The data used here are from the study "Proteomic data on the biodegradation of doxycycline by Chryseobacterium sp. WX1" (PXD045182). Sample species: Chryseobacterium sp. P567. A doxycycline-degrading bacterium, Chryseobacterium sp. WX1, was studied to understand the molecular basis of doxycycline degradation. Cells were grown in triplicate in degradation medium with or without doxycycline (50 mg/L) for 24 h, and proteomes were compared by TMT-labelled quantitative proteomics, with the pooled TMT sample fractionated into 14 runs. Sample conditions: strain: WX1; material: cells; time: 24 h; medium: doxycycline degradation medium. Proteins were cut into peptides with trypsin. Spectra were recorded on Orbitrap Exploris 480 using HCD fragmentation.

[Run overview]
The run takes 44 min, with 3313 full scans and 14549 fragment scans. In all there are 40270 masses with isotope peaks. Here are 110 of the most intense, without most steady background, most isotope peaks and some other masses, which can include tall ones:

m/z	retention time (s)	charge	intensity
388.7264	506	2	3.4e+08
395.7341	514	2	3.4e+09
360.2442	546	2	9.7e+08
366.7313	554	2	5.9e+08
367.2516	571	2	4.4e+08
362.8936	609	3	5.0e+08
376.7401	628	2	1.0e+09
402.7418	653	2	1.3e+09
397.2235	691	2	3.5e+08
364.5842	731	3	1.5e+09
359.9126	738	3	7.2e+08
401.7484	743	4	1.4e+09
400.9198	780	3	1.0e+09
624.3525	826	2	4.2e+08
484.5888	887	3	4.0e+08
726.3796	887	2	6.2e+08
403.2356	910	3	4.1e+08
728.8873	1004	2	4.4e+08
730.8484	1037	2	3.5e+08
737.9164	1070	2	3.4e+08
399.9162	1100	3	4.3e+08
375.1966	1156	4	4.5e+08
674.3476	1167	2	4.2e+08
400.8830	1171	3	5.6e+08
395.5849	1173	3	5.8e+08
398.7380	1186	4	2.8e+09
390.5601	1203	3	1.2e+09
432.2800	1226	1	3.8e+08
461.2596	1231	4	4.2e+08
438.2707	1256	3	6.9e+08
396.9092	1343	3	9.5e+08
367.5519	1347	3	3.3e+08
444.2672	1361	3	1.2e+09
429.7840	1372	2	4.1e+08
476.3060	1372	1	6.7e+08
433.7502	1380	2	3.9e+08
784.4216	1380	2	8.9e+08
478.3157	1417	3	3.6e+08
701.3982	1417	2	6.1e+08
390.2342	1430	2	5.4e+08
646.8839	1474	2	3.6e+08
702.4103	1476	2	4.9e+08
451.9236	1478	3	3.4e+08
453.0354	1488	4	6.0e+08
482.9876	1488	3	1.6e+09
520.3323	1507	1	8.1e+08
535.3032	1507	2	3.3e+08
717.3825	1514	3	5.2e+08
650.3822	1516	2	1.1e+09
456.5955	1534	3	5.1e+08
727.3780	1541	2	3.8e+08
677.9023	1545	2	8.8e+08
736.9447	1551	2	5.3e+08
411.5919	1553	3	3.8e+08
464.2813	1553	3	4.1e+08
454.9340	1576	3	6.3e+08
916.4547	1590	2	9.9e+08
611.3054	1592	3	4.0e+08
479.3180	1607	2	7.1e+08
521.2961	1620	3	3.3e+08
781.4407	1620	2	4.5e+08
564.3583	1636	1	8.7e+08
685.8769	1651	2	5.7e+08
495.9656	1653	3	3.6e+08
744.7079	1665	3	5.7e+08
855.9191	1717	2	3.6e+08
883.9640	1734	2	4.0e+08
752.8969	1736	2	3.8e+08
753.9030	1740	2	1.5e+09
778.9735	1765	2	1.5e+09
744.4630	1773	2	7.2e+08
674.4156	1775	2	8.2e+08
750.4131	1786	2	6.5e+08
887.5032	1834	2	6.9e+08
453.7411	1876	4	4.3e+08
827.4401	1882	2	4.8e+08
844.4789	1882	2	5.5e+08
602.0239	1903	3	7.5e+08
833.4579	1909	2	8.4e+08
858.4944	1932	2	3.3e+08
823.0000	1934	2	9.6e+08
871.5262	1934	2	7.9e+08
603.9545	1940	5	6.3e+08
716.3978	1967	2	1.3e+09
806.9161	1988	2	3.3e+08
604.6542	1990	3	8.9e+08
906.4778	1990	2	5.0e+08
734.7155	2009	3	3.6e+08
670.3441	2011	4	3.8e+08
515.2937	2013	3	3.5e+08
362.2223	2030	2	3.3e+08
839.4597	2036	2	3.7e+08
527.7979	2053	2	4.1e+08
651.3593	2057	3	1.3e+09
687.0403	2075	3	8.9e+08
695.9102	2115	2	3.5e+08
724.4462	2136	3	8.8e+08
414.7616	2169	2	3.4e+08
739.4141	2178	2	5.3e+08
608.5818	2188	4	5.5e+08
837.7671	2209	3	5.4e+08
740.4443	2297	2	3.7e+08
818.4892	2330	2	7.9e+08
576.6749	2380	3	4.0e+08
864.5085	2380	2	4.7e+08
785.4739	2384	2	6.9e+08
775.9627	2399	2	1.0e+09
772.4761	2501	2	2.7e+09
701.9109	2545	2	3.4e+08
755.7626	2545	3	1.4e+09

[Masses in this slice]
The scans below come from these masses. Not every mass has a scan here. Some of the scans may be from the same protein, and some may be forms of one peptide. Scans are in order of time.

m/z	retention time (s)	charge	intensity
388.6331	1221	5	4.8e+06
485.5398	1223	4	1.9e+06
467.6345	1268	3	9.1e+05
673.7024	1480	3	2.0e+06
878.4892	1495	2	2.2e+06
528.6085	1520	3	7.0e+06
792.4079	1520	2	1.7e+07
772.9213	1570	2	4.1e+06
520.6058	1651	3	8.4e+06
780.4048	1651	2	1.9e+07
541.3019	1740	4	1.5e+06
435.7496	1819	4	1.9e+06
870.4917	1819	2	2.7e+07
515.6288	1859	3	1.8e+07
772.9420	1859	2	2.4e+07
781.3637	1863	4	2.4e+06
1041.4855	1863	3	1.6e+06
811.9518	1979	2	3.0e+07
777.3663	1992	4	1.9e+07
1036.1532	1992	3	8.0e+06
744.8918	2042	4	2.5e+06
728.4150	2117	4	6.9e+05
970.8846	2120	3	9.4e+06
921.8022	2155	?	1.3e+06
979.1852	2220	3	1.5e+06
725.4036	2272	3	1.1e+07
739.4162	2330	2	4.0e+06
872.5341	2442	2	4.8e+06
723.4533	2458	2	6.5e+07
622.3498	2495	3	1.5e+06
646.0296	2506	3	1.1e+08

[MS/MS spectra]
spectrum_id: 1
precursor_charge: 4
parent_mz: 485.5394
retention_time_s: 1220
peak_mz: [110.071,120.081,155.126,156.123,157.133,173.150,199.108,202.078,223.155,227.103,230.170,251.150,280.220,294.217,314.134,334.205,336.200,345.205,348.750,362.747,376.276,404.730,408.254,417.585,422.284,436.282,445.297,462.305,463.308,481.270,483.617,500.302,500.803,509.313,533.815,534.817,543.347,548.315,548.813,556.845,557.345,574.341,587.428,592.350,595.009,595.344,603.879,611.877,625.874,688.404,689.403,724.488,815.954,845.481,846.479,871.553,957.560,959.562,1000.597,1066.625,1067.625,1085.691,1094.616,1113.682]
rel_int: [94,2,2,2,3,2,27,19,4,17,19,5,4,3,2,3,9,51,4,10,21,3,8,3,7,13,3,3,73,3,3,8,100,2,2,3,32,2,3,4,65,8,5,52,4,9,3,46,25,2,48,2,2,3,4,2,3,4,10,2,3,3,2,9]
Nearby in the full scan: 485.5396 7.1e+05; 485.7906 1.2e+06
Fragment ions:
ion	m/z
y_1 +K[TMT6plex]	376.28
y_2 +S	463.31
y_3 +E	592.35
y_4 +P	689.40
y_4²⁺	345.21
b_1 +[TMT6plex]-K[TMT6plex]	587.43
b_1²⁺	294.22
b_2 +H	724.49
b_2²⁺	362.75
b_3 +F	871.55
b_3²⁺	436.28
b_4 +E	1000.60
b_4²⁺	500.80
b_4³⁺	334.21
b_5 +L	1113.68
b_5²⁺	557.35
b_6²⁺ +H	625.87
b_6³⁺	417.59
y_2-H2O	445.30
y_2-H2O²⁺	223.16
y_3-H2O	574.34
y_4-H2O²⁺	336.20
y_5-H2O²⁺	404.73
a_5	1085.69
internal-PE-CO	199.11
internal-PE	227.10
internal-LH	251.15
internal-PES	314.13
imm(H)	110.07
imm(F)	120.08
cleaved tag	230.17
Matches:
1) [TMT6plex]-K[TMT6plex]HFELHPESK[TMT6plex]: 0.99
From: T9SS C-terminal target domain-containing protein (EG352_03660, A0AAD1DUL3, Chryseobacterium indologenes)

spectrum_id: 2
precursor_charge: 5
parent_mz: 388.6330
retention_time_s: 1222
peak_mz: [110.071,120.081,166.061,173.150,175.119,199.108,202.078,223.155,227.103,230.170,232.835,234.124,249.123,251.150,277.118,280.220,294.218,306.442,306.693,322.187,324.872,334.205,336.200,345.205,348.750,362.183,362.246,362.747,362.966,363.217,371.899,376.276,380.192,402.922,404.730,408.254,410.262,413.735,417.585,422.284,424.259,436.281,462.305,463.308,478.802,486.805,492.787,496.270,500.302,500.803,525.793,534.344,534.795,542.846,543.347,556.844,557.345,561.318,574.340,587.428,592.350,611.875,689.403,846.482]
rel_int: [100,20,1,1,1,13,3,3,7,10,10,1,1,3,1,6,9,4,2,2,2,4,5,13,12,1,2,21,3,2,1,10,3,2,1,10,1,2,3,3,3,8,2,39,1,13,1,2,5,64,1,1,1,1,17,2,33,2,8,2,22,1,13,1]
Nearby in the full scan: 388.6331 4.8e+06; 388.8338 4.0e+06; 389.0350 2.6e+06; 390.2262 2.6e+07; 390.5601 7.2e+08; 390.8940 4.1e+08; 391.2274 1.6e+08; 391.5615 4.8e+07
Same neutral mass as scan 1, at another charge and at about the same time. The peaks in common include that scan's b_4³⁺, b_5²⁺, b_6³⁺, y_1, y_2, y_3, y_4 and y_4²⁺.
Fragment ions:
ion	m/z
y_1 +K[TMT6plex]	376.28
y_2 +S	463.31
y_3 +E	592.35
y_4 +P	689.40
y_4²⁺	345.21
y_5²⁺ +H	413.74
y_7²⁺ +EL	534.80
b_1 +[TMT6plex]-K[TMT6plex]	587.43
b_1²⁺	294.22
b_2²⁺ +H	362.75
b_3²⁺ +F	436.28
b_4²⁺ +E	500.80
b_4³⁺	334.21
b_5²⁺ +L	557.35
b_5³⁺	371.90
b_6³⁺ +H	417.59
y_2-H2O²⁺	223.16
y_3-H2O	574.34
y_4-H2O²⁺	336.20
y_5-H2O²⁺	404.73
y_7-H2O²⁺	525.79
internal-PE-CO	199.11
internal-PE	227.10
internal-FE-CO	249.12
internal-LH	251.15
internal-FE	277.12
internal-ELH-H2O	362.18
internal-ELH	380.19
imm(H)	110.07
imm(F)	120.08
cleaved tag	230.17
Matches:
1) [TMT6plex]-K[TMT6plex]HFELHPESK[TMT6plex]: 0.99
From: T9SS C-terminal target domain-containing protein (EG352_03660, A0AAD1DUL3, Chryseobacterium indologenes)

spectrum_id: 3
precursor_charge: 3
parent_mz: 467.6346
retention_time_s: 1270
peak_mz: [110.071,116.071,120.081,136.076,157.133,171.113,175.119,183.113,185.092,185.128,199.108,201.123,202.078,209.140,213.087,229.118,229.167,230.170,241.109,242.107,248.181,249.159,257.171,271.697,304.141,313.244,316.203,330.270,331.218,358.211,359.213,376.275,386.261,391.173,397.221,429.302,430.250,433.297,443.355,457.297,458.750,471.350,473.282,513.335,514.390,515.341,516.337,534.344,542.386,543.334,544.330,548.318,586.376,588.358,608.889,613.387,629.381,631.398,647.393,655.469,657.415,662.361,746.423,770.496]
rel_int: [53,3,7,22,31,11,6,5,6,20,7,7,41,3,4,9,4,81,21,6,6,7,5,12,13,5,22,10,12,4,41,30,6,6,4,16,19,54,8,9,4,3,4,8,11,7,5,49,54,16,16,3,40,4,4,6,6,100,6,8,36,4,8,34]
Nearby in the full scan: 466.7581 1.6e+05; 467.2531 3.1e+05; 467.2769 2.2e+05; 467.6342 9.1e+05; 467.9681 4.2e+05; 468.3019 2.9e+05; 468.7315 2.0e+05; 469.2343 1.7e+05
Fragment ions:
ion	m/z
y_1 +K[TMT6plex]	376.28
y_2 +G	433.30
y_3 +T	534.34
y_4 +P	631.40
y_4²⁺	316.20
y_5 +D	746.42
y_7²⁺ +K[TMT6plex]I	608.89
b_2 +LA	185.13
b_3 +K[TMT6plex]	542.39
b_3²⁺	271.70
b_4 +I	655.47
b_5 +D	770.50
y_3-H2O	516.34
y_4-H2O	613.39
a_2	157.13
a_3	514.39
internal-PT-CO	171.11
internal-DP-CO	185.09
internal-PT	199.11
internal-ID-CO	201.12
internal-DP	213.09
internal-ID	229.12
internal-AK[TMT6plex]	429.30
internal-K[TMT6plex]I-CO	443.36
internal-K[TMT6plex]I	471.35
internal-K[TMT6plex]ID	586.38
internal-AK[TMT6plex]ID	657.42
cleaved tag	230.17
Matches:
1) LAK[TMT6plex]IDPTGK[TMT6plex]: 0.99
From: T9SS C-terminal target domain-containing protein (EG352_03660, A0AAD1DUL3, Chryseobacterium indologenes)

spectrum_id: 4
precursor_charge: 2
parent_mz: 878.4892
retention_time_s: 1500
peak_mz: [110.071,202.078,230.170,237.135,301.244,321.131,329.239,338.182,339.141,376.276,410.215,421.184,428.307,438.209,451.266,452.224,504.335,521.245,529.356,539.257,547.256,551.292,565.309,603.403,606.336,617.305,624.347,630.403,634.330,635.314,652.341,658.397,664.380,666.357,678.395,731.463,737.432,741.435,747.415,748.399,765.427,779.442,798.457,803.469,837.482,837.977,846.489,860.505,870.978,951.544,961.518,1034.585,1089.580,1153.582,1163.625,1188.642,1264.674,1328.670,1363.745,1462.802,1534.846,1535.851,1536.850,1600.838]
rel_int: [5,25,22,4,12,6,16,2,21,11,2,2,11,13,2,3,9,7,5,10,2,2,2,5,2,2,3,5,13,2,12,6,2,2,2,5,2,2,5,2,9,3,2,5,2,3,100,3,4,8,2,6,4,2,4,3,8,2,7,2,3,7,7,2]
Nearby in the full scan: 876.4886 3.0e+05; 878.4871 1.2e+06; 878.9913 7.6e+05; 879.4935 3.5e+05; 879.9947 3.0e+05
Fragment ions:
ion	m/z
y_1 +K[TMT6plex]	376.28
y_2 +Q	504.34
y_3 +V	603.40
y_4 +Q	731.46
y_6 +GY	951.54
y_9 +TEM[Oxidation]	1328.67
b_1 +[TMT6plex]-V	329.24
b_2 +V	428.31
b_3 +T	529.36
b_4 +E	658.40
b_8	1153.58
y_7-CH4SO	1034.59
y_8-CH4SO	1163.63
y_9-CH4SO	1264.67
y_10-CH4SO	1363.75
b_5-CH4SO	741.44
b_6-CH4SO	798.46
b_7-CH4SO	961.52
b_8-CH4SO	1089.58
b_9-CH4SO	1188.64
a_1	301.24
a_4	630.40
prec-CH4SO²⁺	846.49
cleaved tag	230.17
Matches:
1) [TMT6plex]-VVTEM[Oxidation]GYQVQK[TMT6plex]: 0.99
From: Pseudouridine synthase (EU348_10845, A0A411DU56, Chryseobacterium indologenes)

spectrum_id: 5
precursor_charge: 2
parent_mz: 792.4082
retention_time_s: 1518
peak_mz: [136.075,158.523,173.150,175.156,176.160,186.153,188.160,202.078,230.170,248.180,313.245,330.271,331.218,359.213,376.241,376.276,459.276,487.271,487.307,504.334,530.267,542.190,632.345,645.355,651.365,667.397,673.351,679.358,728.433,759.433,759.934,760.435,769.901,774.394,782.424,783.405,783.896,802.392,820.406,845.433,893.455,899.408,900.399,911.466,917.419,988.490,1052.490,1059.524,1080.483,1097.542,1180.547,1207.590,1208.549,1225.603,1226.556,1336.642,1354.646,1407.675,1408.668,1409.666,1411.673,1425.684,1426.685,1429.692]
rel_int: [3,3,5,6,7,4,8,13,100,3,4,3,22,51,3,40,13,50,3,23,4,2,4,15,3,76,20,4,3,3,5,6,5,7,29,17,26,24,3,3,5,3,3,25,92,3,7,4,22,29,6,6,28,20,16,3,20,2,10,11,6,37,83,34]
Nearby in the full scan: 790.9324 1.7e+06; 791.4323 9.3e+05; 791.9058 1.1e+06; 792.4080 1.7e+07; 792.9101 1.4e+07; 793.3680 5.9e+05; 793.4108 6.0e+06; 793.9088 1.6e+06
Fragment ions:
ion	m/z
y_1 +K[TMT6plex]	376.28
y_2 +Q	504.33
y_3 +Y	667.40
y_4 +D	782.42
y_5 +E	911.47
y_6 +W	1097.54
y_7 +Q	1225.60
b_1 +[TMT6plex]-E	359.21
b_2 +Q	487.27
b_3 +W	673.35
b_4 +E	802.39
b_5 +D	917.42
b_6 +Y	1080.48
b_7 +Q	1208.55
y_2-NH3	487.31
y_5-H2O	893.46
y_7-H2O	1207.59
b_5-H2O	899.41
b_5-NH3	900.40
a_1	331.22
a_2	459.28
a_3	645.36
a_4	774.39
a_6	1052.49
a_7	1180.55
prec-H2O²⁺	783.41
prec-NH3²⁺	783.90
imm(Y)	136.08
cleaved tag	230.17
Matches:
1) [TMT6plex]-EQWEDYQK[TMT6plex]: 0.99
From: DUF255 domain-containing protein (EU348_14850, A0A411DPU8, Chryseobacterium indologenes)

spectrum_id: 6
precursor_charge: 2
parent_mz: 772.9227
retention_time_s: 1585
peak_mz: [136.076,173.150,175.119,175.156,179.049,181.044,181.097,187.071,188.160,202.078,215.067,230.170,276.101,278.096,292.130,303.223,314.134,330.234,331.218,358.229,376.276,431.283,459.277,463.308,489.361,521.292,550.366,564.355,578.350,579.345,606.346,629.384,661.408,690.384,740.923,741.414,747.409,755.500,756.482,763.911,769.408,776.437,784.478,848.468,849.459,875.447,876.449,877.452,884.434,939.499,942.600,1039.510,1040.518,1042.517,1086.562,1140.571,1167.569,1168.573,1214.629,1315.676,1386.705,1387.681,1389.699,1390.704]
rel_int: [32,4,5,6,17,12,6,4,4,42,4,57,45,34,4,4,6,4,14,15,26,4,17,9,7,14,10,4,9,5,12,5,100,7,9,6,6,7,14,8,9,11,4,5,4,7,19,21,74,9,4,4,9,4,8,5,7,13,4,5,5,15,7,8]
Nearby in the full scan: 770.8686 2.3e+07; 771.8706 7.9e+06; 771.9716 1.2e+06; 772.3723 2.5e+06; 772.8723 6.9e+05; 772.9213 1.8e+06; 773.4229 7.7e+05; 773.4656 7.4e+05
Fragment ions:
ion	m/z
y_1 +K[TMT6plex]	376.28
y_2 +S	463.31
y_3 +T	564.36
y_4 +P	661.41
y_5 +D	776.44
y_6 +Y	939.50
y_7 +F	1086.56
y_8 +Q	1214.63
b_1 +[TMT6plex]-T	331.22
b_2 +Q	459.28
b_3 +F	606.35
b_4 +Y	769.41
b_5 +D	884.43
a_1	303.22
a_2	431.28
a_3	578.35
a_4	741.41
prec-H2O²⁺	763.91
internal-DPT	314.13
imm(Y)	136.08
cleaved tag	230.17
Matches:
1) [TMT6plex]-TQFYDPTSK[TMT6plex]: 0.99
From: Bacillithiol biosynthesis deacetylase BshB1 (bshB1, A0A411DHX9, Chryseobacterium indologenes)

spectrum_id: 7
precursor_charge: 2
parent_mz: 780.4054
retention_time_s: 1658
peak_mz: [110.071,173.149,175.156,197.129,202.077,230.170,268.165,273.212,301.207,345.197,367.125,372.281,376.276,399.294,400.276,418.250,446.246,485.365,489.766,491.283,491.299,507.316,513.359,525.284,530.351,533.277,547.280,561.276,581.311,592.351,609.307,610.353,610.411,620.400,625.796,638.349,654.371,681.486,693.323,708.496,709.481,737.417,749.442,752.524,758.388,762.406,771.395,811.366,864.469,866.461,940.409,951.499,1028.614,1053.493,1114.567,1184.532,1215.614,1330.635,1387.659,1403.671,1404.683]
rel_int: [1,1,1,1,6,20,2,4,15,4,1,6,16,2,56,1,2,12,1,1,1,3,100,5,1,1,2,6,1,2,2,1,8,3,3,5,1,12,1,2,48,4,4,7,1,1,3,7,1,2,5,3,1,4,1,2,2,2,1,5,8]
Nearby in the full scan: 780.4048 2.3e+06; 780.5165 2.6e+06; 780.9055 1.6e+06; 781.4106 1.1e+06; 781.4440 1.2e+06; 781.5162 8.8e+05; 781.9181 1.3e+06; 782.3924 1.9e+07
Fragment ions:
ion	m/z
y_1 +K[TMT6plex]	376.28
y_2 +M	507.32
y_3 +L	620.40
y_4 +E	749.44
y_5 +D	864.47
y_6 +S	951.50
y_7 +Y	1114.57
y_8 +T	1215.61
b_1 +[TMT6plex]-D	345.20
b_2 +T	446.25
b_3 +Y	609.31
b_5 +SD	811.37
b_6 +E	940.41
b_7 +L	1053.49
b_8 +M	1184.53
a_2	418.25
a_3	581.31
prec-H2O²⁺	771.40
cleaved tag	230.17
Matches:
1) [TMT6plex]-DTYSDELMK[TMT6plex]: 0.99
From: Non-homologous end joining protein Ku (ku, A0A0N0ZTY4, Chryseobacterium indologenes)

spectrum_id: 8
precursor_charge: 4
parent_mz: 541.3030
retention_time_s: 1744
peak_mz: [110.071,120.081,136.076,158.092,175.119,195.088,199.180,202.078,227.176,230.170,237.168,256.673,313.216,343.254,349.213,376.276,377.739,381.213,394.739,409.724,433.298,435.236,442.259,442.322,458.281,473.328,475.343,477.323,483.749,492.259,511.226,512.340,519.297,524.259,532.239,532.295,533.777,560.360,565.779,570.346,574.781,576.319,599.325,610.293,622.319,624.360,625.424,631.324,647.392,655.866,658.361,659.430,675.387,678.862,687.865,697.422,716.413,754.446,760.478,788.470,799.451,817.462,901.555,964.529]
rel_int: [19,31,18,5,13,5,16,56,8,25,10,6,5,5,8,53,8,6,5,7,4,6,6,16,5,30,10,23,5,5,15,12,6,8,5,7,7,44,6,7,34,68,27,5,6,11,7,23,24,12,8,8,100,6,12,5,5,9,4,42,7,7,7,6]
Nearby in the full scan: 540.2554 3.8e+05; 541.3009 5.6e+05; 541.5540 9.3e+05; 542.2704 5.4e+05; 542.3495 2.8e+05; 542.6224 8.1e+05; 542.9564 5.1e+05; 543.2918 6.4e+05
Fragment ions:
ion	m/z
y_1 +K[TMT6plex]	376.28
y_2 +T	477.32
y_3 +M[Oxidation]	624.36
y_4²⁺ +H	381.21
y_5²⁺ +G	409.72
y_7²⁺ +ND	524.26
y_8²⁺ +T	574.78
y_9²⁺ +L	631.32
y_10²⁺ +L	687.87
b_3 +[TMT6plex]-STT	519.30
b_4 +G	576.32
b_5 +V	675.39
b_6 +I	788.47
b_7 +L	901.56
y_3-CH4SO	560.36
y_4-CH4SO	697.42
y_4-CH4SO²⁺	349.21
y_5-CH4SO	754.45
y_7-CH4SO²⁺	492.26
y_8-H2O²⁺	565.78
y_9-CH4SO²⁺	599.33
y_9-H2O²⁺	622.32
y_10-CH4SO²⁺	655.87
y_10-H2O²⁺	678.86
a_5	647.39
a_6	760.48
internal-GH	195.09
internal-IL-CO	199.18
internal-IL	227.18
imm(H)	110.07
cleaved tag	230.17
Matches:
1) [TMT6plex]-STTGVILLTNDGHM[Oxidation]TK[TMT6plex]: 0.99
From: Pseudouridine synthase (EU348_10845, A0A411DU56, Chryseobacterium indologenes)

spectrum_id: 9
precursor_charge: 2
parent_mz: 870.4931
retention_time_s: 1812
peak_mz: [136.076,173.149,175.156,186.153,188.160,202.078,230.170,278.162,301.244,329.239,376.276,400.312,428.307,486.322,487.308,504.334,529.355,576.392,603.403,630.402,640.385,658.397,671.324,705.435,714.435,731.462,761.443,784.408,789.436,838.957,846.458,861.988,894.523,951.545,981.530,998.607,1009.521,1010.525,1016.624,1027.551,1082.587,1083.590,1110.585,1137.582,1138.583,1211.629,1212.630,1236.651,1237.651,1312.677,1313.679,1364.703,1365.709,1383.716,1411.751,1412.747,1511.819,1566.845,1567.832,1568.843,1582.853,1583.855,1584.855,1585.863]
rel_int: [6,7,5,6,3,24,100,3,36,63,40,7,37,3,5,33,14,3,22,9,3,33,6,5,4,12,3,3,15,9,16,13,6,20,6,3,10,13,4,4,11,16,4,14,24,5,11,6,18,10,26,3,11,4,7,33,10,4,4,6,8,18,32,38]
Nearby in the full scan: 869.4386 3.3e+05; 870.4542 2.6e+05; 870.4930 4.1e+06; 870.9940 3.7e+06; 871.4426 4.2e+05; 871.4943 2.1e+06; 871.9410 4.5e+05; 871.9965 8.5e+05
Relative to scan 4, this peptide measures about 15.99 Da lighter. The peaks in common include scan 4's b_2, b_3, b_4, y_1, y_2, y_3, y_4 and y_6. Shifted by that mass: that scan's b_8 to 1137.58, y_9 to 1312.68.
Fragment ions:
ion	m/z
y_1 +K[TMT6plex]	376.28
y_2 +Q	504.33
y_3 +V	603.40
y_4 +Q	731.46
y_5 +Y	894.52
y_6 +G	951.55
y_7 +M	1082.59
y_8 +E	1211.63
y_9 +T	1312.68
y_10 +V	1411.75
b_1 +[TMT6plex]-V	329.24
b_2 +V	428.31
b_3 +T	529.36
b_4 +E	658.40
b_5 +M	789.44
b_6 +G	846.46
b_7 +Y	1009.52
b_8 +Q	1137.58
b_9 +V	1236.65
b_10 +Q	1364.70
y_2-H2O	486.32
y_2-NH3	487.31
y_4-NH3	714.44
b_4-H2O	640.39
a_1	301.24
a_2	400.31
a_4	630.40
a_5	761.44
a_7	981.53
imm(Y)	136.08
cleaved tag	230.17
b_7 isotope	1010.53
Matches:
1) [TMT6plex]-VVTEMGYQVQK[TMT6plex]: 0.99
From: Pseudouridine synthase (EU348_10845, A0A411DU56, Chryseobacterium indologenes)

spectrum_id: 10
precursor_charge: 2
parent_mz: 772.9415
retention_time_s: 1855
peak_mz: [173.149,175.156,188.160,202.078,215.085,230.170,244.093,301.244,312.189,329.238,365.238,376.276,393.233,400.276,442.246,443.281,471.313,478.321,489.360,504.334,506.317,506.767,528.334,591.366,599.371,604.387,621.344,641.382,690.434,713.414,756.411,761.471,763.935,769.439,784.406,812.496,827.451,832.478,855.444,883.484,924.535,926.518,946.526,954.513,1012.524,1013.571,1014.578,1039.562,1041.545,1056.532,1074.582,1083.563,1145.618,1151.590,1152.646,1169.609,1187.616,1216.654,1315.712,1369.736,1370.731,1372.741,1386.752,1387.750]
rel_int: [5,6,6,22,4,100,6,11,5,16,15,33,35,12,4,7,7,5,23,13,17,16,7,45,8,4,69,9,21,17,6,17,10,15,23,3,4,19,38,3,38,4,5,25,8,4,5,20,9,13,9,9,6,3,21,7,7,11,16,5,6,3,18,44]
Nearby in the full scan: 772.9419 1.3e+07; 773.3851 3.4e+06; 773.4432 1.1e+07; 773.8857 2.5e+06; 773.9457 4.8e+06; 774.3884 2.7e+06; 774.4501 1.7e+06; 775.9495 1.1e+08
Fragment ions:
ion	m/z
y_1 +K[TMT6plex]	376.28
y_2 +Q	504.33
y_3 +S	591.37
y_4 +V	690.43
y_5 +A	761.47
y_6 +Y	924.54
y_7 +D	1039.56
y_8 +L	1152.65
b_1 +[TMT6plex]-Y	393.23
b_2 +L	506.32
b_3 +D	621.34
b_4 +Y	784.41
b_5 +A	855.44
b_6 +V	954.51
b_7 +S	1041.55
b_8 +Q	1169.61
b_8-H2O	1151.59
a_1	365.24
a_2	478.32
a_4	756.41
a_5	827.45
a_6	926.52
prec-H2O²⁺	763.94
cleaved tag	230.17
Matches:
1) [TMT6plex]-YLDYAVSQK[TMT6plex]: 0.99
From: histidine kinase (EU348_01795, A0A411DHV0, Chryseobacterium indologenes)

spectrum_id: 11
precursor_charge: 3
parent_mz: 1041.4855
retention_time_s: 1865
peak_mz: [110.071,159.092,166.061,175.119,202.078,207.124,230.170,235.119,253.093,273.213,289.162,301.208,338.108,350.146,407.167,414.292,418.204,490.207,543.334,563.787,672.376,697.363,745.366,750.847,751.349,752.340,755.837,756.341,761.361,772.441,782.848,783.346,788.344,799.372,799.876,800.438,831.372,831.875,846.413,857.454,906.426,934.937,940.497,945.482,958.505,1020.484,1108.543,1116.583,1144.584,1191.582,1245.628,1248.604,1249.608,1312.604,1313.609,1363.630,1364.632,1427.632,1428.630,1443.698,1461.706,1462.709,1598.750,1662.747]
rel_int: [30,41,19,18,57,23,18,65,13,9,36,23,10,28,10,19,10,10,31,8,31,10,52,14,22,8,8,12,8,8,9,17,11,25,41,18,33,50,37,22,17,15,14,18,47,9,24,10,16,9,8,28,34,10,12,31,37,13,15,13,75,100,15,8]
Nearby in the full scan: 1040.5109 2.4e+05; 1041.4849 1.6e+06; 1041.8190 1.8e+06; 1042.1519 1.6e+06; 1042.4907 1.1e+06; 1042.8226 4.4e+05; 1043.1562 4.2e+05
Fragment ions:
ion	m/z
y_1 +R	175.12
y_2 +N	289.16
y_3 +E	418.20
y_6 +PMV	745.37
y_7 +T	846.41
y_8 +V	945.48
y_9 +Y	1108.54
y_11 +GM[Oxidation]	1312.60
y_12 +D	1427.63
y_13²⁺ +H	782.85
y_14²⁺ +P	831.37
b_1 +[TMT6plex]-A	301.21
b_2 +L	414.29
b_3 +E	543.33
b_4 +E	672.38
b_5 +Q	800.44
b_6 +G	857.45
b_7 +T	958.51
b_8 +W	1144.58
b_9 +T	1245.63
b_11 +TD	1461.71
y_10-CH4SO	1191.58
y_11-CH4SO	1248.60
y_12-CH4SO	1363.63
y_13-CH4SO²⁺	750.85
y_14-CH4SO²⁺	799.37
b_7-H2O	940.50
b_11-H2O	1443.70
a_1	273.21
a_5	772.44
a_8	1116.58
internal-PH-CO	207.12
internal-PH	235.12
internal-HD	253.09
internal-DPH	350.15
internal-PHDG	407.17
imm(H)	110.07
imm(W)	159.09
cleaved tag	230.17
y_13-CH4SO²⁺ isotope	751.35
y_13²⁺ isotope	783.35
y_14-CH4SO²⁺ isotope	799.88
y_14²⁺ isotope	831.88
y_11-CH4SO isotope	1249.61
y_11 isotope	1313.61
y_12-CH4SO isotope	1364.63
y_12 isotope	1428.63
b_11 isotope	1462.71
Matches:
1) [TMT6plex]-ALEEQGTWTTDPHDGM[Oxidation]YVTPMVENR: 0.99
From: DUF3109 family protein (EU348_05565, A0A411DJZ9, Chryseobacterium indologenes)

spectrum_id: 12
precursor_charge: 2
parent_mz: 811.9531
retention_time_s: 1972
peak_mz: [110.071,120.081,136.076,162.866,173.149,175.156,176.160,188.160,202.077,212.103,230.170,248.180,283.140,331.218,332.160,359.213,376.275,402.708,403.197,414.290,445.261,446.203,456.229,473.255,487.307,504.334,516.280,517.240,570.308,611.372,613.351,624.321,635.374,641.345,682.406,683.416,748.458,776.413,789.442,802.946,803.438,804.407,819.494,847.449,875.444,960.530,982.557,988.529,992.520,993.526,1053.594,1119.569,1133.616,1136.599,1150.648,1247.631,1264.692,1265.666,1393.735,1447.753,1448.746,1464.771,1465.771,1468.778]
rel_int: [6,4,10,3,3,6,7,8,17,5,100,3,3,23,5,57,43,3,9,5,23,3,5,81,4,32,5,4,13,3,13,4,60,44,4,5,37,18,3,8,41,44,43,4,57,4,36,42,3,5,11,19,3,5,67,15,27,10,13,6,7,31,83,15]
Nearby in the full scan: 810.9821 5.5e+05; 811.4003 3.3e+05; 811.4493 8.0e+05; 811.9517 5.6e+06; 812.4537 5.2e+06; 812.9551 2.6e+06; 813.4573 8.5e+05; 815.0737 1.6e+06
Fragment ions:
ion	m/z
y_1 +K[TMT6plex]	376.28
y_2 +Q	504.33
y_3 +M	635.37
y_4 +I	748.46
y_5 +A	819.49
y_6 +Y	982.56
y_7 +A	1053.59
y_8 +P	1150.65
y_9 +N	1264.69
b_1 +[TMT6plex]-E	359.21
b_2 +N	473.26
b_3 +P	570.31
b_4 +A	641.35
b_5 +Y	804.41
b_6 +A	875.44
b_7 +I	988.53
b_8 +M	1119.57
b_9 +Q	1247.63
y_2-NH3	487.31
y_8-NH3	1133.62
b_2-NH3	456.23
b_4-NH3	624.32
a_1	331.22
a_2	445.26
a_4	613.35
a_5	776.41
a_6	847.45
a_7	960.53
prec-H2O²⁺	802.95
prec-NH3²⁺	803.44
internal-NP	212.10
internal-NPA	283.14
internal-PAY	332.16
internal-PAYA	403.20
internal-NPAY	446.20
internal-PAYAI	516.28
imm(Y)	136.08
cleaved tag	230.17
Matches:
1) [TMT6plex]-ENPAYAIMQK[TMT6plex]: 0.99
From: Carboxypeptidase-like regulatory domain-containing protein (EU348_13725, A0A411DP94, Chryseobacterium indologenes)

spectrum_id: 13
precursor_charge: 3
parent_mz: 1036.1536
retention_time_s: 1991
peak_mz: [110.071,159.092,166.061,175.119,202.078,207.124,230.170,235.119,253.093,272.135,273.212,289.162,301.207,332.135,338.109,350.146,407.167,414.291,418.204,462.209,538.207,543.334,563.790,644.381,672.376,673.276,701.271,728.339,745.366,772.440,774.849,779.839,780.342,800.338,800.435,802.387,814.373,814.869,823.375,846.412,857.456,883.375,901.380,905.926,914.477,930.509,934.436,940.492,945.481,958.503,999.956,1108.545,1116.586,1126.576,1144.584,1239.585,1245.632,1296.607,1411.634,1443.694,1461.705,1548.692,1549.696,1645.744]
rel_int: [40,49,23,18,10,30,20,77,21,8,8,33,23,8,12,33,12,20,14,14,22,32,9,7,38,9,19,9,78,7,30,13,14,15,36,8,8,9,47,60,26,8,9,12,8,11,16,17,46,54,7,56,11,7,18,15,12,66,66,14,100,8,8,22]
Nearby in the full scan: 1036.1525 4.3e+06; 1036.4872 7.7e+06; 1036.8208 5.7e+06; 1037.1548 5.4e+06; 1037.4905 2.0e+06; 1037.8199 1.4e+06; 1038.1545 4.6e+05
Compared with scan 11, the neutral mass is about 16.00 Da lighter. Recurring here: scan 11's b_11, y_1, y_2, y_3, y_6, y_7, y_8 and y_9. Moved by the same mass, divided by the ion's charge: scan 11's y_11 to 1296.61, y_12 to 1411.63, y_13²⁺ to 774.85, y_14²⁺ to 823.38.
Fragment ions:
ion	m/z
y_1 +R	175.12
y_2 +N	289.16
y_3 +E	418.20
y_6 +PMV	745.37
y_7 +T	846.41
y_8 +V	945.48
y_9 +Y	1108.55
y_10 +M	1239.59
y_11 +G	1296.61
y_12 +D	1411.63
y_13 +H	1548.69
y_13²⁺	774.85
y_14 +P	1645.74
y_14²⁺	823.38
b_1 +[TMT6plex]-A	301.21
b_2 +L	414.29
b_3 +E	543.33
b_4 +E	672.38
b_5 +Q	800.44
b_6 +G	857.46
b_7 +T	958.50
b_8 +W	1144.58
b_9 +T	1245.63
b_11 +TD	1461.71
b_14²⁺ +PHD	905.93
b_15²⁺ +G	934.44
b_16²⁺ +M	999.96
y_2-NH3	272.14
y_6-NH3	728.34
y_14-H2O²⁺	814.37
y_14-NH3²⁺	814.87
b_7-H2O	940.49
b_8-H2O	1126.58
b_11-H2O	1443.69
a_1	273.21
a_4	644.38
a_5	772.44
a_7	930.51
a_8	1116.59
internal-PH-CO	207.12
internal-PH	235.12
internal-HD	253.09
internal-DPH	350.15
internal-PHDG	407.17
internal-PHDGM	538.21
internal-PHDGMY	701.27
imm(H)	110.07
imm(W)	159.09
cleaved tag	230.17
y_13 isotope	1549.70
Matches:
1) [TMT6plex]-ALEEQGTWTTDPHDGMYVTPMVENR: 0.99
From: DUF3109 family protein (EU348_05565, A0A411DJZ9, Chryseobacterium indologenes)

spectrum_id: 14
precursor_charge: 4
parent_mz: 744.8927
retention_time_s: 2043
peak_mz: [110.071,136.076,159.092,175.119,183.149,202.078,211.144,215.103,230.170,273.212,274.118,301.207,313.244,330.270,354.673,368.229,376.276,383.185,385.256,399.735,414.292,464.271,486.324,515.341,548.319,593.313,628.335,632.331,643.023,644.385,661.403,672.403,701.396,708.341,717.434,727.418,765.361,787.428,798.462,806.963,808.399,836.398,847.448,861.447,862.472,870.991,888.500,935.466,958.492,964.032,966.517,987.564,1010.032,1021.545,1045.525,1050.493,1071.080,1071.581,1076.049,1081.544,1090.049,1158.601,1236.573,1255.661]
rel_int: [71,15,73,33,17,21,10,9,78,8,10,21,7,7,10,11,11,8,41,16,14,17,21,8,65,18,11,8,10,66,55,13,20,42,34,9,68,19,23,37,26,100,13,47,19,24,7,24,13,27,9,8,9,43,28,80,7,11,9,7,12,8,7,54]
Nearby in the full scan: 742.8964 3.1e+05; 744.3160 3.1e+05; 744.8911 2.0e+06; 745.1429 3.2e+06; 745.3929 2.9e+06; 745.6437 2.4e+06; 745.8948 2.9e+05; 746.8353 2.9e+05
Fragment ions:
ion	m/z
y_1 +R	175.12
y_3 +PI	385.26
y_4 +Y	548.32
y_5 +L	661.40
y_6 +H	798.46
y_6²⁺	399.74
y_7 +C[Carbamidomethyl]	958.49
y_8 +S	1045.53
y_9 +I	1158.60
y_10 +P	1255.66
y_10²⁺	628.34
y_11²⁺ +K[TMT6plex]	806.96
y_12²⁺ +Q	870.99
y_13²⁺ +W	964.03
y_13³⁺	643.02
y_14²⁺ +D	1021.55
y_15²⁺ +V	1071.08
b_1 +[TMT6plex]-A	301.21
b_2 +Y	464.27
b_3 +E	593.31
b_4 +D	708.34
b_5 +G	765.36
b_6 +A	836.40
b_7 +V	935.47
b_8 +D	1050.49
b_9 +W	1236.57
b_11²⁺ +QK[TMT6plex]	861.45
b_13²⁺ +PI	966.52
b_14²⁺ +S	1010.03
b_15²⁺ +C[Carbamidomethyl]	1090.05
y_3-NH3	368.23
y_12-NH3²⁺	862.47
b_15-NH3²⁺	1081.54
a_1	273.21
a_6	808.40
internal-PI-CO	183.15
internal-PI	211.14
internal-VD	215.10
internal-QK[TMT6plex]	486.32
internal-WQK[TMT6plex]	672.40
internal-DWQK[TMT6plex]	787.43
imm(H)	110.07
imm(Y)	136.08
imm(W)	159.09
cleaved tag	230.17
y_15²⁺ isotope	1071.58
Matches:
1) [TMT6plex]-AYEDGAVDWQK[TMT6plex]PISC[Carbamidomethyl]HLYPIR: 0.99
From: DUF3109 family protein (EU348_05565, A0A411DJZ9, Chryseobacterium indologenes)

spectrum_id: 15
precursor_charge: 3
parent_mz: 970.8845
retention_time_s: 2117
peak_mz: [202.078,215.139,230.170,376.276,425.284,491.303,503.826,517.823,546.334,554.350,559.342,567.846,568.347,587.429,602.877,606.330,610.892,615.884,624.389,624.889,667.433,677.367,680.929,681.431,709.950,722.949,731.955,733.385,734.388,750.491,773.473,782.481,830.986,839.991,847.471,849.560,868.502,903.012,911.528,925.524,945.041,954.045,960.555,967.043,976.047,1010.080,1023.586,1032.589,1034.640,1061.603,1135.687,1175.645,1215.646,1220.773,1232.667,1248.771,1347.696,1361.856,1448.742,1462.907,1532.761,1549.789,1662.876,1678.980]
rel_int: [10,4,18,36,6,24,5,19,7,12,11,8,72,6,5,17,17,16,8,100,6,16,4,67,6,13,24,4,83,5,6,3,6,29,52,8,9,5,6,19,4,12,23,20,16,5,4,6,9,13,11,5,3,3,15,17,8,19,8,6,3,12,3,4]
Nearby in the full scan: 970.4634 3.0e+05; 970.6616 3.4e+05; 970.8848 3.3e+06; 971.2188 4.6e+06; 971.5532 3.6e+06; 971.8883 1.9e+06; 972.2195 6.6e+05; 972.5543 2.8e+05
Fragment ions:
ion	m/z
y_1 +K[TMT6plex]	376.28
y_2 +D	491.30
y_3 +D	606.33
y_4 +A	677.37
y_5 +G	734.39
y_6 +L	847.47
y_7 +L	960.56
y_8 +T	1061.60
y_9 +N	1175.65
y_10 +G	1232.67
y_11 +D	1347.70
y_12 +T	1448.74
y_13 +T	1549.79
y_14 +I	1662.88
b_1 +[TMT6plex]-K[TMT6plex]	587.43
b_2 +Y	750.49
b_3 +V	849.56
b_3²⁺	425.28
b_5 +GQ	1034.64
b_5²⁺	517.82
b_6 +T	1135.69
b_6²⁺	568.35
b_7 +L	1248.77
b_7²⁺	624.89
b_8 +I	1361.86
b_8²⁺	681.43
b_9 +T	1462.91
b_9²⁺	731.96
b_10²⁺ +T	782.48
b_11 +D	1678.98
b_11²⁺	839.99
b_12²⁺ +G	868.50
b_13²⁺ +N	925.52
b_14²⁺ +T	976.05
b_15²⁺ +L	1032.59
y_10-NH3	1215.65
y_13-NH3	1532.76
b_6-H2O²⁺	559.34
b_7-H2O²⁺	615.88
b_9-H2O²⁺	722.95
b_10-H2O²⁺	773.47
b_11-H2O²⁺	830.99
b_14-H2O²⁺	967.04
b_15-H2O²⁺	1023.59
a_7	1220.77
internal-TL	215.14
cleaved tag	230.17
Matches:
1) [TMT6plex]-K[TMT6plex]YVGQTLITTDGNTLLGADDK[TMT6plex]: 0.99
From: Peptidase T (pepT, A0A411DRV4, Chryseobacterium indologenes)

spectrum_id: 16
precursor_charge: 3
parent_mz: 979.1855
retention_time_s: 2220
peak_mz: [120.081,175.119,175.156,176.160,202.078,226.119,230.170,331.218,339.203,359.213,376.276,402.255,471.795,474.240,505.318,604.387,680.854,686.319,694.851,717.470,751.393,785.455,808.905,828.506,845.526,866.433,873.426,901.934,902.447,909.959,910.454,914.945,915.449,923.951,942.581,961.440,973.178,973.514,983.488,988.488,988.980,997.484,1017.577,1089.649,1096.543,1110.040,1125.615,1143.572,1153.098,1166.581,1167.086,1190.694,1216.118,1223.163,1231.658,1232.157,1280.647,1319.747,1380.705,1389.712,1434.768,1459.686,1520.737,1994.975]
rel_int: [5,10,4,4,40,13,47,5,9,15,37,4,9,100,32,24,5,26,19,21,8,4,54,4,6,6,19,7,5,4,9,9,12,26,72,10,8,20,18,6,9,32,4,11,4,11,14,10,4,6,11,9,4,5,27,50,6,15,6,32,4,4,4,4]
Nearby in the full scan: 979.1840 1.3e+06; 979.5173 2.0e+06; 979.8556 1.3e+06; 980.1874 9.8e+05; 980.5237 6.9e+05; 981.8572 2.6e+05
Fragment ions:
ion	m/z
y_1 +K[TMT6plex]	376.28
y_2 +E	505.32
y_3 +V	604.39
y_4 +L	717.47
y_5 +Q	845.53
y_6 +P	942.58
y_6²⁺	471.80
y_7 +F	1089.65
y_8 +T	1190.69
y_9 +E	1319.75
y_10 +D	1434.77
y_13²⁺ +K[TMT6plex]EL	1017.58
y_15²⁺ +SE	1125.62
y_17²⁺ +PD	1231.66
b_1 +[TMT6plex]-E	359.21
b_2 +D	474.24
b_4 +PD	686.32
b_8²⁺	694.85
b_9²⁺ +L	751.39
b_10²⁺ +D	808.91
b_11²⁺ +E	873.43
b_12²⁺ +T	923.95
b_13²⁺ +F	997.48
b_15²⁺ +PQ	1110.04
b_16²⁺ +L	1166.58
b_17²⁺ +V	1216.12
b_18²⁺ +E	1280.65
y_5-NH3	828.51
b_12-H2O²⁺	914.95
b_13-H2O²⁺	988.49
b_13-NH3²⁺	988.98
a_1	331.22
prec-H2O³⁺	973.18
prec-NH3³⁺	973.51
internal-PQ	226.12
internal-PQL	339.20
imm(F)	120.08
cleaved tag	230.17
b_12-H2O²⁺ isotope	915.45
b_16²⁺ isotope	1167.09
y_17²⁺ isotope	1232.16
Matches:
1) [TMT6plex]-EDPDSEK[TMT6plex]ELDETFPQLVEK[TMT6plex]: 0.99
From: Peptide chain release factor 2 (prfB, A0A411DLD5, Chryseobacterium indologenes)

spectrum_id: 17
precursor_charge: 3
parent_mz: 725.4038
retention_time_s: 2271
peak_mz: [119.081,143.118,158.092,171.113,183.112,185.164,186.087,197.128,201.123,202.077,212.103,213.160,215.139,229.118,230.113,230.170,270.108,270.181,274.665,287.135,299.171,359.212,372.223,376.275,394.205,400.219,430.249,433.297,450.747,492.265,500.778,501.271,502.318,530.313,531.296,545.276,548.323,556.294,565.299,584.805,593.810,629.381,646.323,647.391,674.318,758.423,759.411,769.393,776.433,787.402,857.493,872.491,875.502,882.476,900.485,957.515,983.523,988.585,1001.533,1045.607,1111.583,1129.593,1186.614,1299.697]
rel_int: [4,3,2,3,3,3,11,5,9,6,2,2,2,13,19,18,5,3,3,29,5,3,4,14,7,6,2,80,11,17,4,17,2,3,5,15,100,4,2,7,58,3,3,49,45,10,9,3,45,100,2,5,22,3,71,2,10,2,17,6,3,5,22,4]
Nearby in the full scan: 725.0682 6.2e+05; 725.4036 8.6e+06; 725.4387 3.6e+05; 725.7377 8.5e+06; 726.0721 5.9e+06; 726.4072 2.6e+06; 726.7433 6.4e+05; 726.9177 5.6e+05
Fragment ions:
ion	m/z
y_1 +K[TMT6plex]	376.28
y_2 +G	433.30
y_3 +N[Deamidated]	548.32
y_3²⁺	274.67
y_4 +V	647.39
y_5 +E	776.43
y_6 +V	875.50
y_7 +L	988.59
y_8 +G	1045.61
b_1 +[TMT6plex]-E	359.21
b_2 +A	430.25
b_3 +D	545.28
b_4 +E	674.32
b_5 +L	787.40
b_6 +I	900.49
b_7 +T	1001.53
b_8 +Q	1129.59
b_9 +G	1186.61
b_10 +L	1299.70
y_3-H2O	530.31
y_3-NH3	531.30
y_4-H2O	629.38
y_5-H2O	758.42
y_5-NH3	759.41
y_6-H2O	857.49
b_5-H2O	769.39
b_6-H2O	882.48
b_7-H2O	983.52
b_8-H2O	1111.58
a_4	646.32
a_6	872.49
internal-GL-CO	143.12
internal-QG-CO	158.09
internal-GL	171.11
internal-LV-CO	185.16
internal-QG	186.09
internal-IT-H2O	197.13
internal-VE-CO	201.12
internal-TQ-H2O	212.10
internal-LV	213.16
internal-IT	215.14
internal-VE	229.12
internal-TQ	230.11
internal-GLV	270.18
internal-TQG	287.14
internal-QGL	299.17
internal-ITQG	400.22
cleaved tag	230.17
Matches:
1) [TMT6plex]-EADELITQGLVEVN[Deamidated]GK[TMT6plex]: 0.99
From: Pseudouridine synthase (EU348_10845, A0A411DU56, Chryseobacterium indologenes)

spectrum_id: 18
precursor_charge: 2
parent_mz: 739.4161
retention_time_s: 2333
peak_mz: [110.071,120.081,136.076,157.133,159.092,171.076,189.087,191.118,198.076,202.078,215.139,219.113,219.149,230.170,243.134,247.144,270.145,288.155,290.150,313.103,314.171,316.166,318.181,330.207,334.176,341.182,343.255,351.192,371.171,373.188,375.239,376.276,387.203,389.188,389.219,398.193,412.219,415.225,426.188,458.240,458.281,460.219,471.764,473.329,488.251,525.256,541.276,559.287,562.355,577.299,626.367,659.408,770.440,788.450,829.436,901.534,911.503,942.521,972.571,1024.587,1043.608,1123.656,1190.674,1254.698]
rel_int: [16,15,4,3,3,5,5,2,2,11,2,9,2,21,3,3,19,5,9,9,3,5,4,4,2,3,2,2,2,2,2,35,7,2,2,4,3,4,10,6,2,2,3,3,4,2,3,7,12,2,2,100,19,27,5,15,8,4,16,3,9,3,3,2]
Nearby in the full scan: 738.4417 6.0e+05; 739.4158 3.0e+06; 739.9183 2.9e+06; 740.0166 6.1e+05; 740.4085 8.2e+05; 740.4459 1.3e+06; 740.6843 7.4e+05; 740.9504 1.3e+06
Fragment ions:
ion	m/z
y_1 +K[TMT6plex]	376.28
y_2 +W	562.36
y_3 +P	659.41
y_4 +E	788.45
y_5 +I	901.53
y_6 +A	972.57
y_7 +A	1043.61
y_8 +F	1190.67
b_2 +TS	189.09
b_3 +V	288.16
b_6 +FAA	577.30
y_4-H2O	770.44
b_2-H2O	171.08
b_3-H2O	270.15
b_5-H2O	488.25
b_6-H2O	559.29
internal-FA-CO	191.12
internal-IE-CO	215.14
internal-FA	219.11
internal-VF-CO	219.15
internal-IE	243.13
internal-VF	247.14
internal-FAA	290.15
internal-AIE	314.17
internal-SVF-H2O	316.17
internal-VFA	318.18
internal-SVF	334.18
internal-VFAA	389.22
imm(F)	120.08
imm(W)	159.09
cleaved tag	230.17
Matches:
1) TSVFAAIEPWK[TMT6plex]: 0.99
From: Carboxypeptidase-like regulatory domain-containing protein (EU348_13725, A0A411DP94, Chryseobacterium indologenes)

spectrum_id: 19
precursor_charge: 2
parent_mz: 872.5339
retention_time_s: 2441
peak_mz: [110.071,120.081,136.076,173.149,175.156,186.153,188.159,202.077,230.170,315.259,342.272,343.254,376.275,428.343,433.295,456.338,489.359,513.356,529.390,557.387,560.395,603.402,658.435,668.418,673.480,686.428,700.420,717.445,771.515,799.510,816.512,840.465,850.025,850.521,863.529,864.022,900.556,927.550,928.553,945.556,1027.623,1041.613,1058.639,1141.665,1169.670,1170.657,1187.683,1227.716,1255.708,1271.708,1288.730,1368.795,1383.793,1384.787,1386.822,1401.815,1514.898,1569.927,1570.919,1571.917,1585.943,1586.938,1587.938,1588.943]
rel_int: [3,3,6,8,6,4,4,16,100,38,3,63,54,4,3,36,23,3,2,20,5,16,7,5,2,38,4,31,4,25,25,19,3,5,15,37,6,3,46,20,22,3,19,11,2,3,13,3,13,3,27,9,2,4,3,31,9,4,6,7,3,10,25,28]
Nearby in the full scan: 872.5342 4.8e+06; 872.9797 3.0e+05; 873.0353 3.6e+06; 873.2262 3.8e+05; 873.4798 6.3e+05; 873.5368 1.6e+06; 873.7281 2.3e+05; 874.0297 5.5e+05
Fragment ions:
ion	m/z
y_1 +K[TMT6plex]	376.28
y_2 +L	489.36
y_3 +N	603.40
y_4 +N	717.45
y_5 +V	816.51
y_6 +E	945.56
y_7 +L	1058.64
y_8 +E	1187.68
y_9 +T	1288.73
y_10 +L	1401.82
b_1 +[TMT6plex]-I	343.25
b_2 +L	456.34
b_3 +T	557.39
b_4 +E	686.43
b_5 +L	799.51
b_6 +E	928.55
b_7 +V	1027.62
b_8 +N	1141.67
b_9 +N	1255.71
b_10 +L	1368.80
y_4-NH3	700.42
y_6-H2O	927.55
y_7-NH3	1041.61
y_8-H2O	1169.67
y_8-NH3	1170.66
y_9-NH3	1271.71
y_10-H2O	1383.79
y_10-NH3	1384.79
b_4-H2O	668.42
a_1	315.26
a_2	428.34
a_3	529.39
a_4	658.44
a_5	771.52
a_6	900.56
a_9	1227.72
prec-H2O²⁺	863.53
prec-NH3²⁺	864.02
cleaved tag	230.17
Matches:
1) [TMT6plex]-ILTELEVNNLK[TMT6plex]: 0.99
From: Pseudouridine synthase (EU348_10845, A0A411DU56, Chryseobacterium indologenes)

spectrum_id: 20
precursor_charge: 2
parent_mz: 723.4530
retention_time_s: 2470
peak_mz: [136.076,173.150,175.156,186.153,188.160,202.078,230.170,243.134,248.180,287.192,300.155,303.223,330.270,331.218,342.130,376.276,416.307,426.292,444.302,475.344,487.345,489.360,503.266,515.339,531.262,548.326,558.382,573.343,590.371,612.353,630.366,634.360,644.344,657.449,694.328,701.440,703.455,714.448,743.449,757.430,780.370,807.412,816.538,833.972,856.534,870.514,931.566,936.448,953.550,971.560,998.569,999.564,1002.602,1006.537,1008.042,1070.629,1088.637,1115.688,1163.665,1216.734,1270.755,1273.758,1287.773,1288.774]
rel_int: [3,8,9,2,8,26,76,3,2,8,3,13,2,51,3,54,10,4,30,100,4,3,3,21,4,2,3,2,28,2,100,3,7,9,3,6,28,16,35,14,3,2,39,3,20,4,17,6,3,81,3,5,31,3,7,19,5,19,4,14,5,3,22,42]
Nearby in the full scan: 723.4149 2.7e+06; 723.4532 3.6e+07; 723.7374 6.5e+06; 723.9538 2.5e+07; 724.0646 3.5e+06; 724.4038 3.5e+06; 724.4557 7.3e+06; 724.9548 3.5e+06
Fragment ions:
ion	m/z
y_1 +K[TMT6plex]	376.28
y_2 +V	475.34
y_3 +D	590.37
y_4 +L	703.46
y_5 +I	816.54
y_6 +D	931.57
y_7 +A	1002.60
y_8 +I	1115.69
b_1 +[TMT6plex]-T	331.22
b_2 +I	444.30
b_3 +A	515.34
b_4 +D	630.37
b_5 +I	743.45
b_6 +L	856.53
b_7 +D	971.56
b_8 +V	1070.63
y_3-NH3	573.34
b_2-H2O	426.29
b_4-H2O	612.35
b_7-H2O	953.55
a_1	303.22
a_2	416.31
a_3	487.35
prec-H2O²⁺	714.45
internal-IAD	300.16
cleaved tag	230.17
Matches:
1) [TMT6plex]-TIADILDVK[TMT6plex]: 0.99
From: ParB/RepB/Spo0J family partition protein (EG352_20925, A0A5R9PPI8, Chryseobacterium indologenes)

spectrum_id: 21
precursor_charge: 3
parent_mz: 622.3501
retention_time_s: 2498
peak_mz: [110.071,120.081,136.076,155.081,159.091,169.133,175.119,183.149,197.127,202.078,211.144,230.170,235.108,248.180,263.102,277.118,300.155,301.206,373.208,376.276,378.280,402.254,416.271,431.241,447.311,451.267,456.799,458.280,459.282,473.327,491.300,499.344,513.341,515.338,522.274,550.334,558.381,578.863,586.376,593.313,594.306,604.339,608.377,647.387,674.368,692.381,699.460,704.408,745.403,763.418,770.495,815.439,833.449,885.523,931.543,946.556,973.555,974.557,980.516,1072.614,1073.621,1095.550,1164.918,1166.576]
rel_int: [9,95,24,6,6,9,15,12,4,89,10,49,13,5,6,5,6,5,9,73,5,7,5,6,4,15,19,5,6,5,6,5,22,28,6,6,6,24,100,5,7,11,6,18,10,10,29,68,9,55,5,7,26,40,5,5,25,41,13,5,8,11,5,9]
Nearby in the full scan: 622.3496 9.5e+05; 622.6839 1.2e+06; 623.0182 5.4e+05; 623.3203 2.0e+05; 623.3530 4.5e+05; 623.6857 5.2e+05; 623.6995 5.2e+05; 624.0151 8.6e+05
Fragment ions:
ion	m/z
y_1 +R	175.12
y_3 +YL	451.27
y_4 +V	550.33
y_5 +P	647.39
y_6 +G	704.41
y_7 +E	833.45
y_8 +F	980.52
y_9 +D	1095.55
y_10 +A	1166.58
b_1 +[TMT6plex]-A	301.21
b_2 +T	402.25
b_3 +I	515.34
b_4 +A	586.38
b_5 +I	699.46
b_6 +A	770.50
b_7 +D	885.52
y_7-H2O	815.44
a_4	558.38
internal-GP	155.08
internal-PV-CO	169.13
internal-PV	197.13
internal-DF-CO	235.11
internal-DF	263.10
internal-FE	277.12
internal-IAD	300.16
imm(F)	120.08
imm(Y)	136.08
cleaved tag	230.17
Matches:
1) [TMT6plex]-ATIAIADFEGPVYLR: 0.50
2) [TMT6plex]-ATLAIADFEGPVYLR: 0.50
Mass alone cannot separate the I and L versions.
From: Transketolase family protein (EG352_19980, A0A1Z3W8H8, Chryseobacterium indologenes)

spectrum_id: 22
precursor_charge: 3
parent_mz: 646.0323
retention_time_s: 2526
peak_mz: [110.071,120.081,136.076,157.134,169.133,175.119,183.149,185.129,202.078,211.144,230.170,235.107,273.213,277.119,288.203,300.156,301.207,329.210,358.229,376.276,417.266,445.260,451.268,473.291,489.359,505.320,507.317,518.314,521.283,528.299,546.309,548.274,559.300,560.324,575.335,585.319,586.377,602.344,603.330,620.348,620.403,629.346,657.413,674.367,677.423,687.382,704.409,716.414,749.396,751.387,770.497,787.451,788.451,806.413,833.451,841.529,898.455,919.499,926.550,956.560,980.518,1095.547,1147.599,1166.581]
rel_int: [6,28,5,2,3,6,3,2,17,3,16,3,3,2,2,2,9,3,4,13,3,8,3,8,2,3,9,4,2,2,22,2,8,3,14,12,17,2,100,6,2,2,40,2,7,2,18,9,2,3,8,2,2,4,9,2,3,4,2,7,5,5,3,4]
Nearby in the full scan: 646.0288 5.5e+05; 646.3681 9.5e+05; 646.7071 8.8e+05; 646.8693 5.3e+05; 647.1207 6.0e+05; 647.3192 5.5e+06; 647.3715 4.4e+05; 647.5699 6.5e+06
Fragment ions:
ion	m/z
y_1 +R	175.12
y_2 +L	288.20
y_3 +Y	451.27
y_6 +GPV	704.41
y_7 +E	833.45
y_8 +F	980.52
y_9 +D	1095.55
y_9²⁺	548.27
y_10 +A	1166.58
b_1 +[TMT6plex]-A	301.21
b_3 +AT	473.29
b_4 +I	586.38
b_5 +A	657.41
b_6 +I	770.50
b_7 +A	841.53
b_8 +D	956.56
y_6-NH3	687.38
a_1	273.21
internal-IAD	300.16
imm(F)	120.08
imm(Y)	136.08
cleaved tag	230.17
Matches:
1) [TMT6plex]-AATIAIADFEGPVYLR: 0.50
2) [TMT6plex]-AATLAIADFEGPVYLR: 0.50
Mass alone cannot separate the I and L versions.
From: Transketolase family protein (EG352_19980, A0A1Z3W8H8, Chryseobacterium indologenes)

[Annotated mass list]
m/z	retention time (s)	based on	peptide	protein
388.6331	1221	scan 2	[TMT6plex]-K[TMT6plex]HFELHPESK[TMT6plex]	T9SS C-terminal target domain-containing protein (A0AAD1DUL3)
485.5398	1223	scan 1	[TMT6plex]-K[TMT6plex]HFELHPESK[TMT6plex]	T9SS C-terminal target domain-containing protein (A0AAD1DUL3)
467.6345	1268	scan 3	LAK[TMT6plex]IDPTGK[TMT6plex]	T9SS C-terminal target domain-containing protein (A0AAD1DUL3)
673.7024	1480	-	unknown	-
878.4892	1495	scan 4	[TMT6plex]-VVTEM[Oxidation]GYQVQK[TMT6plex]	Pseudouridine synthase (A0A411DU56)
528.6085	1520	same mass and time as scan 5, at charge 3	[TMT6plex]-EQWEDYQK[TMT6plex]	DUF255 domain-containing protein (A0A411DPU8)
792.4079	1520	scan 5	[TMT6plex]-EQWEDYQK[TMT6plex]	DUF255 domain-containing protein (A0A411DPU8)
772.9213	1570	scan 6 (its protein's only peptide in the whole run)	[TMT6plex]-TQFYDPTSK[TMT6plex]	bshB1 (rests on one peptide)
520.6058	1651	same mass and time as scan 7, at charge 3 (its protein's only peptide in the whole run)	[TMT6plex]-DTYSDELMK[TMT6plex]	Non-homologous end joining protein Ku (A0A0N0ZTY4) (rests on one peptide)
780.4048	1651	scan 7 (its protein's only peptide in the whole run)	[TMT6plex]-DTYSDELMK[TMT6plex]	Non-homologous end joining protein Ku (A0A0N0ZTY4) (rests on one peptide)
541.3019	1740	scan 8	[TMT6plex]-STTGVILLTNDGHM[Oxidation]TK[TMT6plex]	Pseudouridine synthase (A0A411DU56)
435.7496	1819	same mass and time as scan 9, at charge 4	[TMT6plex]-VVTEMGYQVQK[TMT6plex]	Pseudouridine synthase (A0A411DU56)
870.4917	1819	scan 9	[TMT6plex]-VVTEMGYQVQK[TMT6plex]	Pseudouridine synthase (A0A411DU56)
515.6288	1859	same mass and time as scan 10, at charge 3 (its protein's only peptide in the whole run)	[TMT6plex]-YLDYAVSQK[TMT6plex]	histidine kinase (A0A411DHV0) (rests on one peptide)
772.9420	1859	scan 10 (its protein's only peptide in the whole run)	[TMT6plex]-YLDYAVSQK[TMT6plex]	histidine kinase (A0A411DHV0) (rests on one peptide)
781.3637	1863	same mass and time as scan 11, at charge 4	[TMT6plex]-ALEEQGTWTTDPHDGM[Oxidation]YVTPMVENR	DUF3109 family protein (A0A411DJZ9)
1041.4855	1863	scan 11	[TMT6plex]-ALEEQGTWTTDPHDGM[Oxidation]YVTPMVENR	DUF3109 family protein (A0A411DJZ9)
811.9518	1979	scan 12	[TMT6plex]-ENPAYAIMQK[TMT6plex]	Carboxypeptidase-like regulatory domain-containing protein (A0A411DP94)
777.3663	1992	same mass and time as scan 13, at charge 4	[TMT6plex]-ALEEQGTWTTDPHDGMYVTPMVENR	DUF3109 family protein (A0A411DJZ9)
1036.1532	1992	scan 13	[TMT6plex]-ALEEQGTWTTDPHDGMYVTPMVENR	DUF3109 family protein (A0A411DJZ9)
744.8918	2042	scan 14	[TMT6plex]-AYEDGAVDWQK[TMT6plex]PISC[Carbamidomethyl]HLYPIR	DUF3109 family protein (A0A411DJZ9)
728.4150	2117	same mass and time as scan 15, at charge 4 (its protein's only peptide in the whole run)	[TMT6plex]-K[TMT6plex]YVGQTLITTDGNTLLGADDK[TMT6plex]	pepT (rests on one peptide)
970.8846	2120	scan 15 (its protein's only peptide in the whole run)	[TMT6plex]-K[TMT6plex]YVGQTLITTDGNTLLGADDK[TMT6plex]	pepT (rests on one peptide)
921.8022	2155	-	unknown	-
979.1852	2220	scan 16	[TMT6plex]-EDPDSEK[TMT6plex]ELDETFPQLVEK[TMT6plex]	prfB
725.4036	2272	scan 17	[TMT6plex]-EADELITQGLVEVN[Deamidated]GK[TMT6plex]	Pseudouridine synthase (A0A411DU56)
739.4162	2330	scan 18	TSVFAAIEPWK[TMT6plex]	Carboxypeptidase-like regulatory domain-containing protein (A0A411DP94)
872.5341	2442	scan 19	[TMT6plex]-ILTELEVNNLK[TMT6plex]	Pseudouridine synthase (A0A411DU56)
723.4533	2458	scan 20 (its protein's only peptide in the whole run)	[TMT6plex]-TIADILDVK[TMT6plex]	ParB/RepB/Spo0J family partition protein (A0A5R9PPI8) (rests on one peptide)
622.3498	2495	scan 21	[TMT6plex]-ATIAIADFEGPVYLR (I or L uncertain)	Transketolase family protein (A0A1Z3W8H8)
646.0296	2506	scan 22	[TMT6plex]-AATIAIADFEGPVYLR (I or L uncertain)	Transketolase family protein (A0A1Z3W8H8)

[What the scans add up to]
- Scans 1, 2 and 3: 2 peptides of T9SS C-terminal target domain-containing protein (EG352_03660, A0AAD1DUL3, Chryseobacterium indologenes). These scans cover residues 35-44 and 138-146 of its 717 residues.
- Scans 4, 8, 9, 17 and 19: 4 peptides of Pseudouridine synthase (EU348_10845, A0A411DU56, Chryseobacterium indologenes). These scans cover residues 88-114, 175-190 and 292-302 of its 304 residues.
- Scans 11, 13 and 14: 2 peptides of DUF3109 family protein (EU348_05565, A0A411DJZ9, Chryseobacterium indologenes). These scans cover residues 65-89 and 109-129 of its 194 residues.
- Scans 12 and 18: 2 peptides of Carboxypeptidase-like regulatory domain-containing protein (EU348_13725, A0A411DP94, Chryseobacterium indologenes). These scans cover residues 138-147 and 585-595 of its 855 residues.
- Scans 21 and 22: 2 peptides of Transketolase family protein (EG352_19980, A0A1Z3W8H8, Chryseobacterium indologenes). These scans cover residues 151-166 of its 314 residues.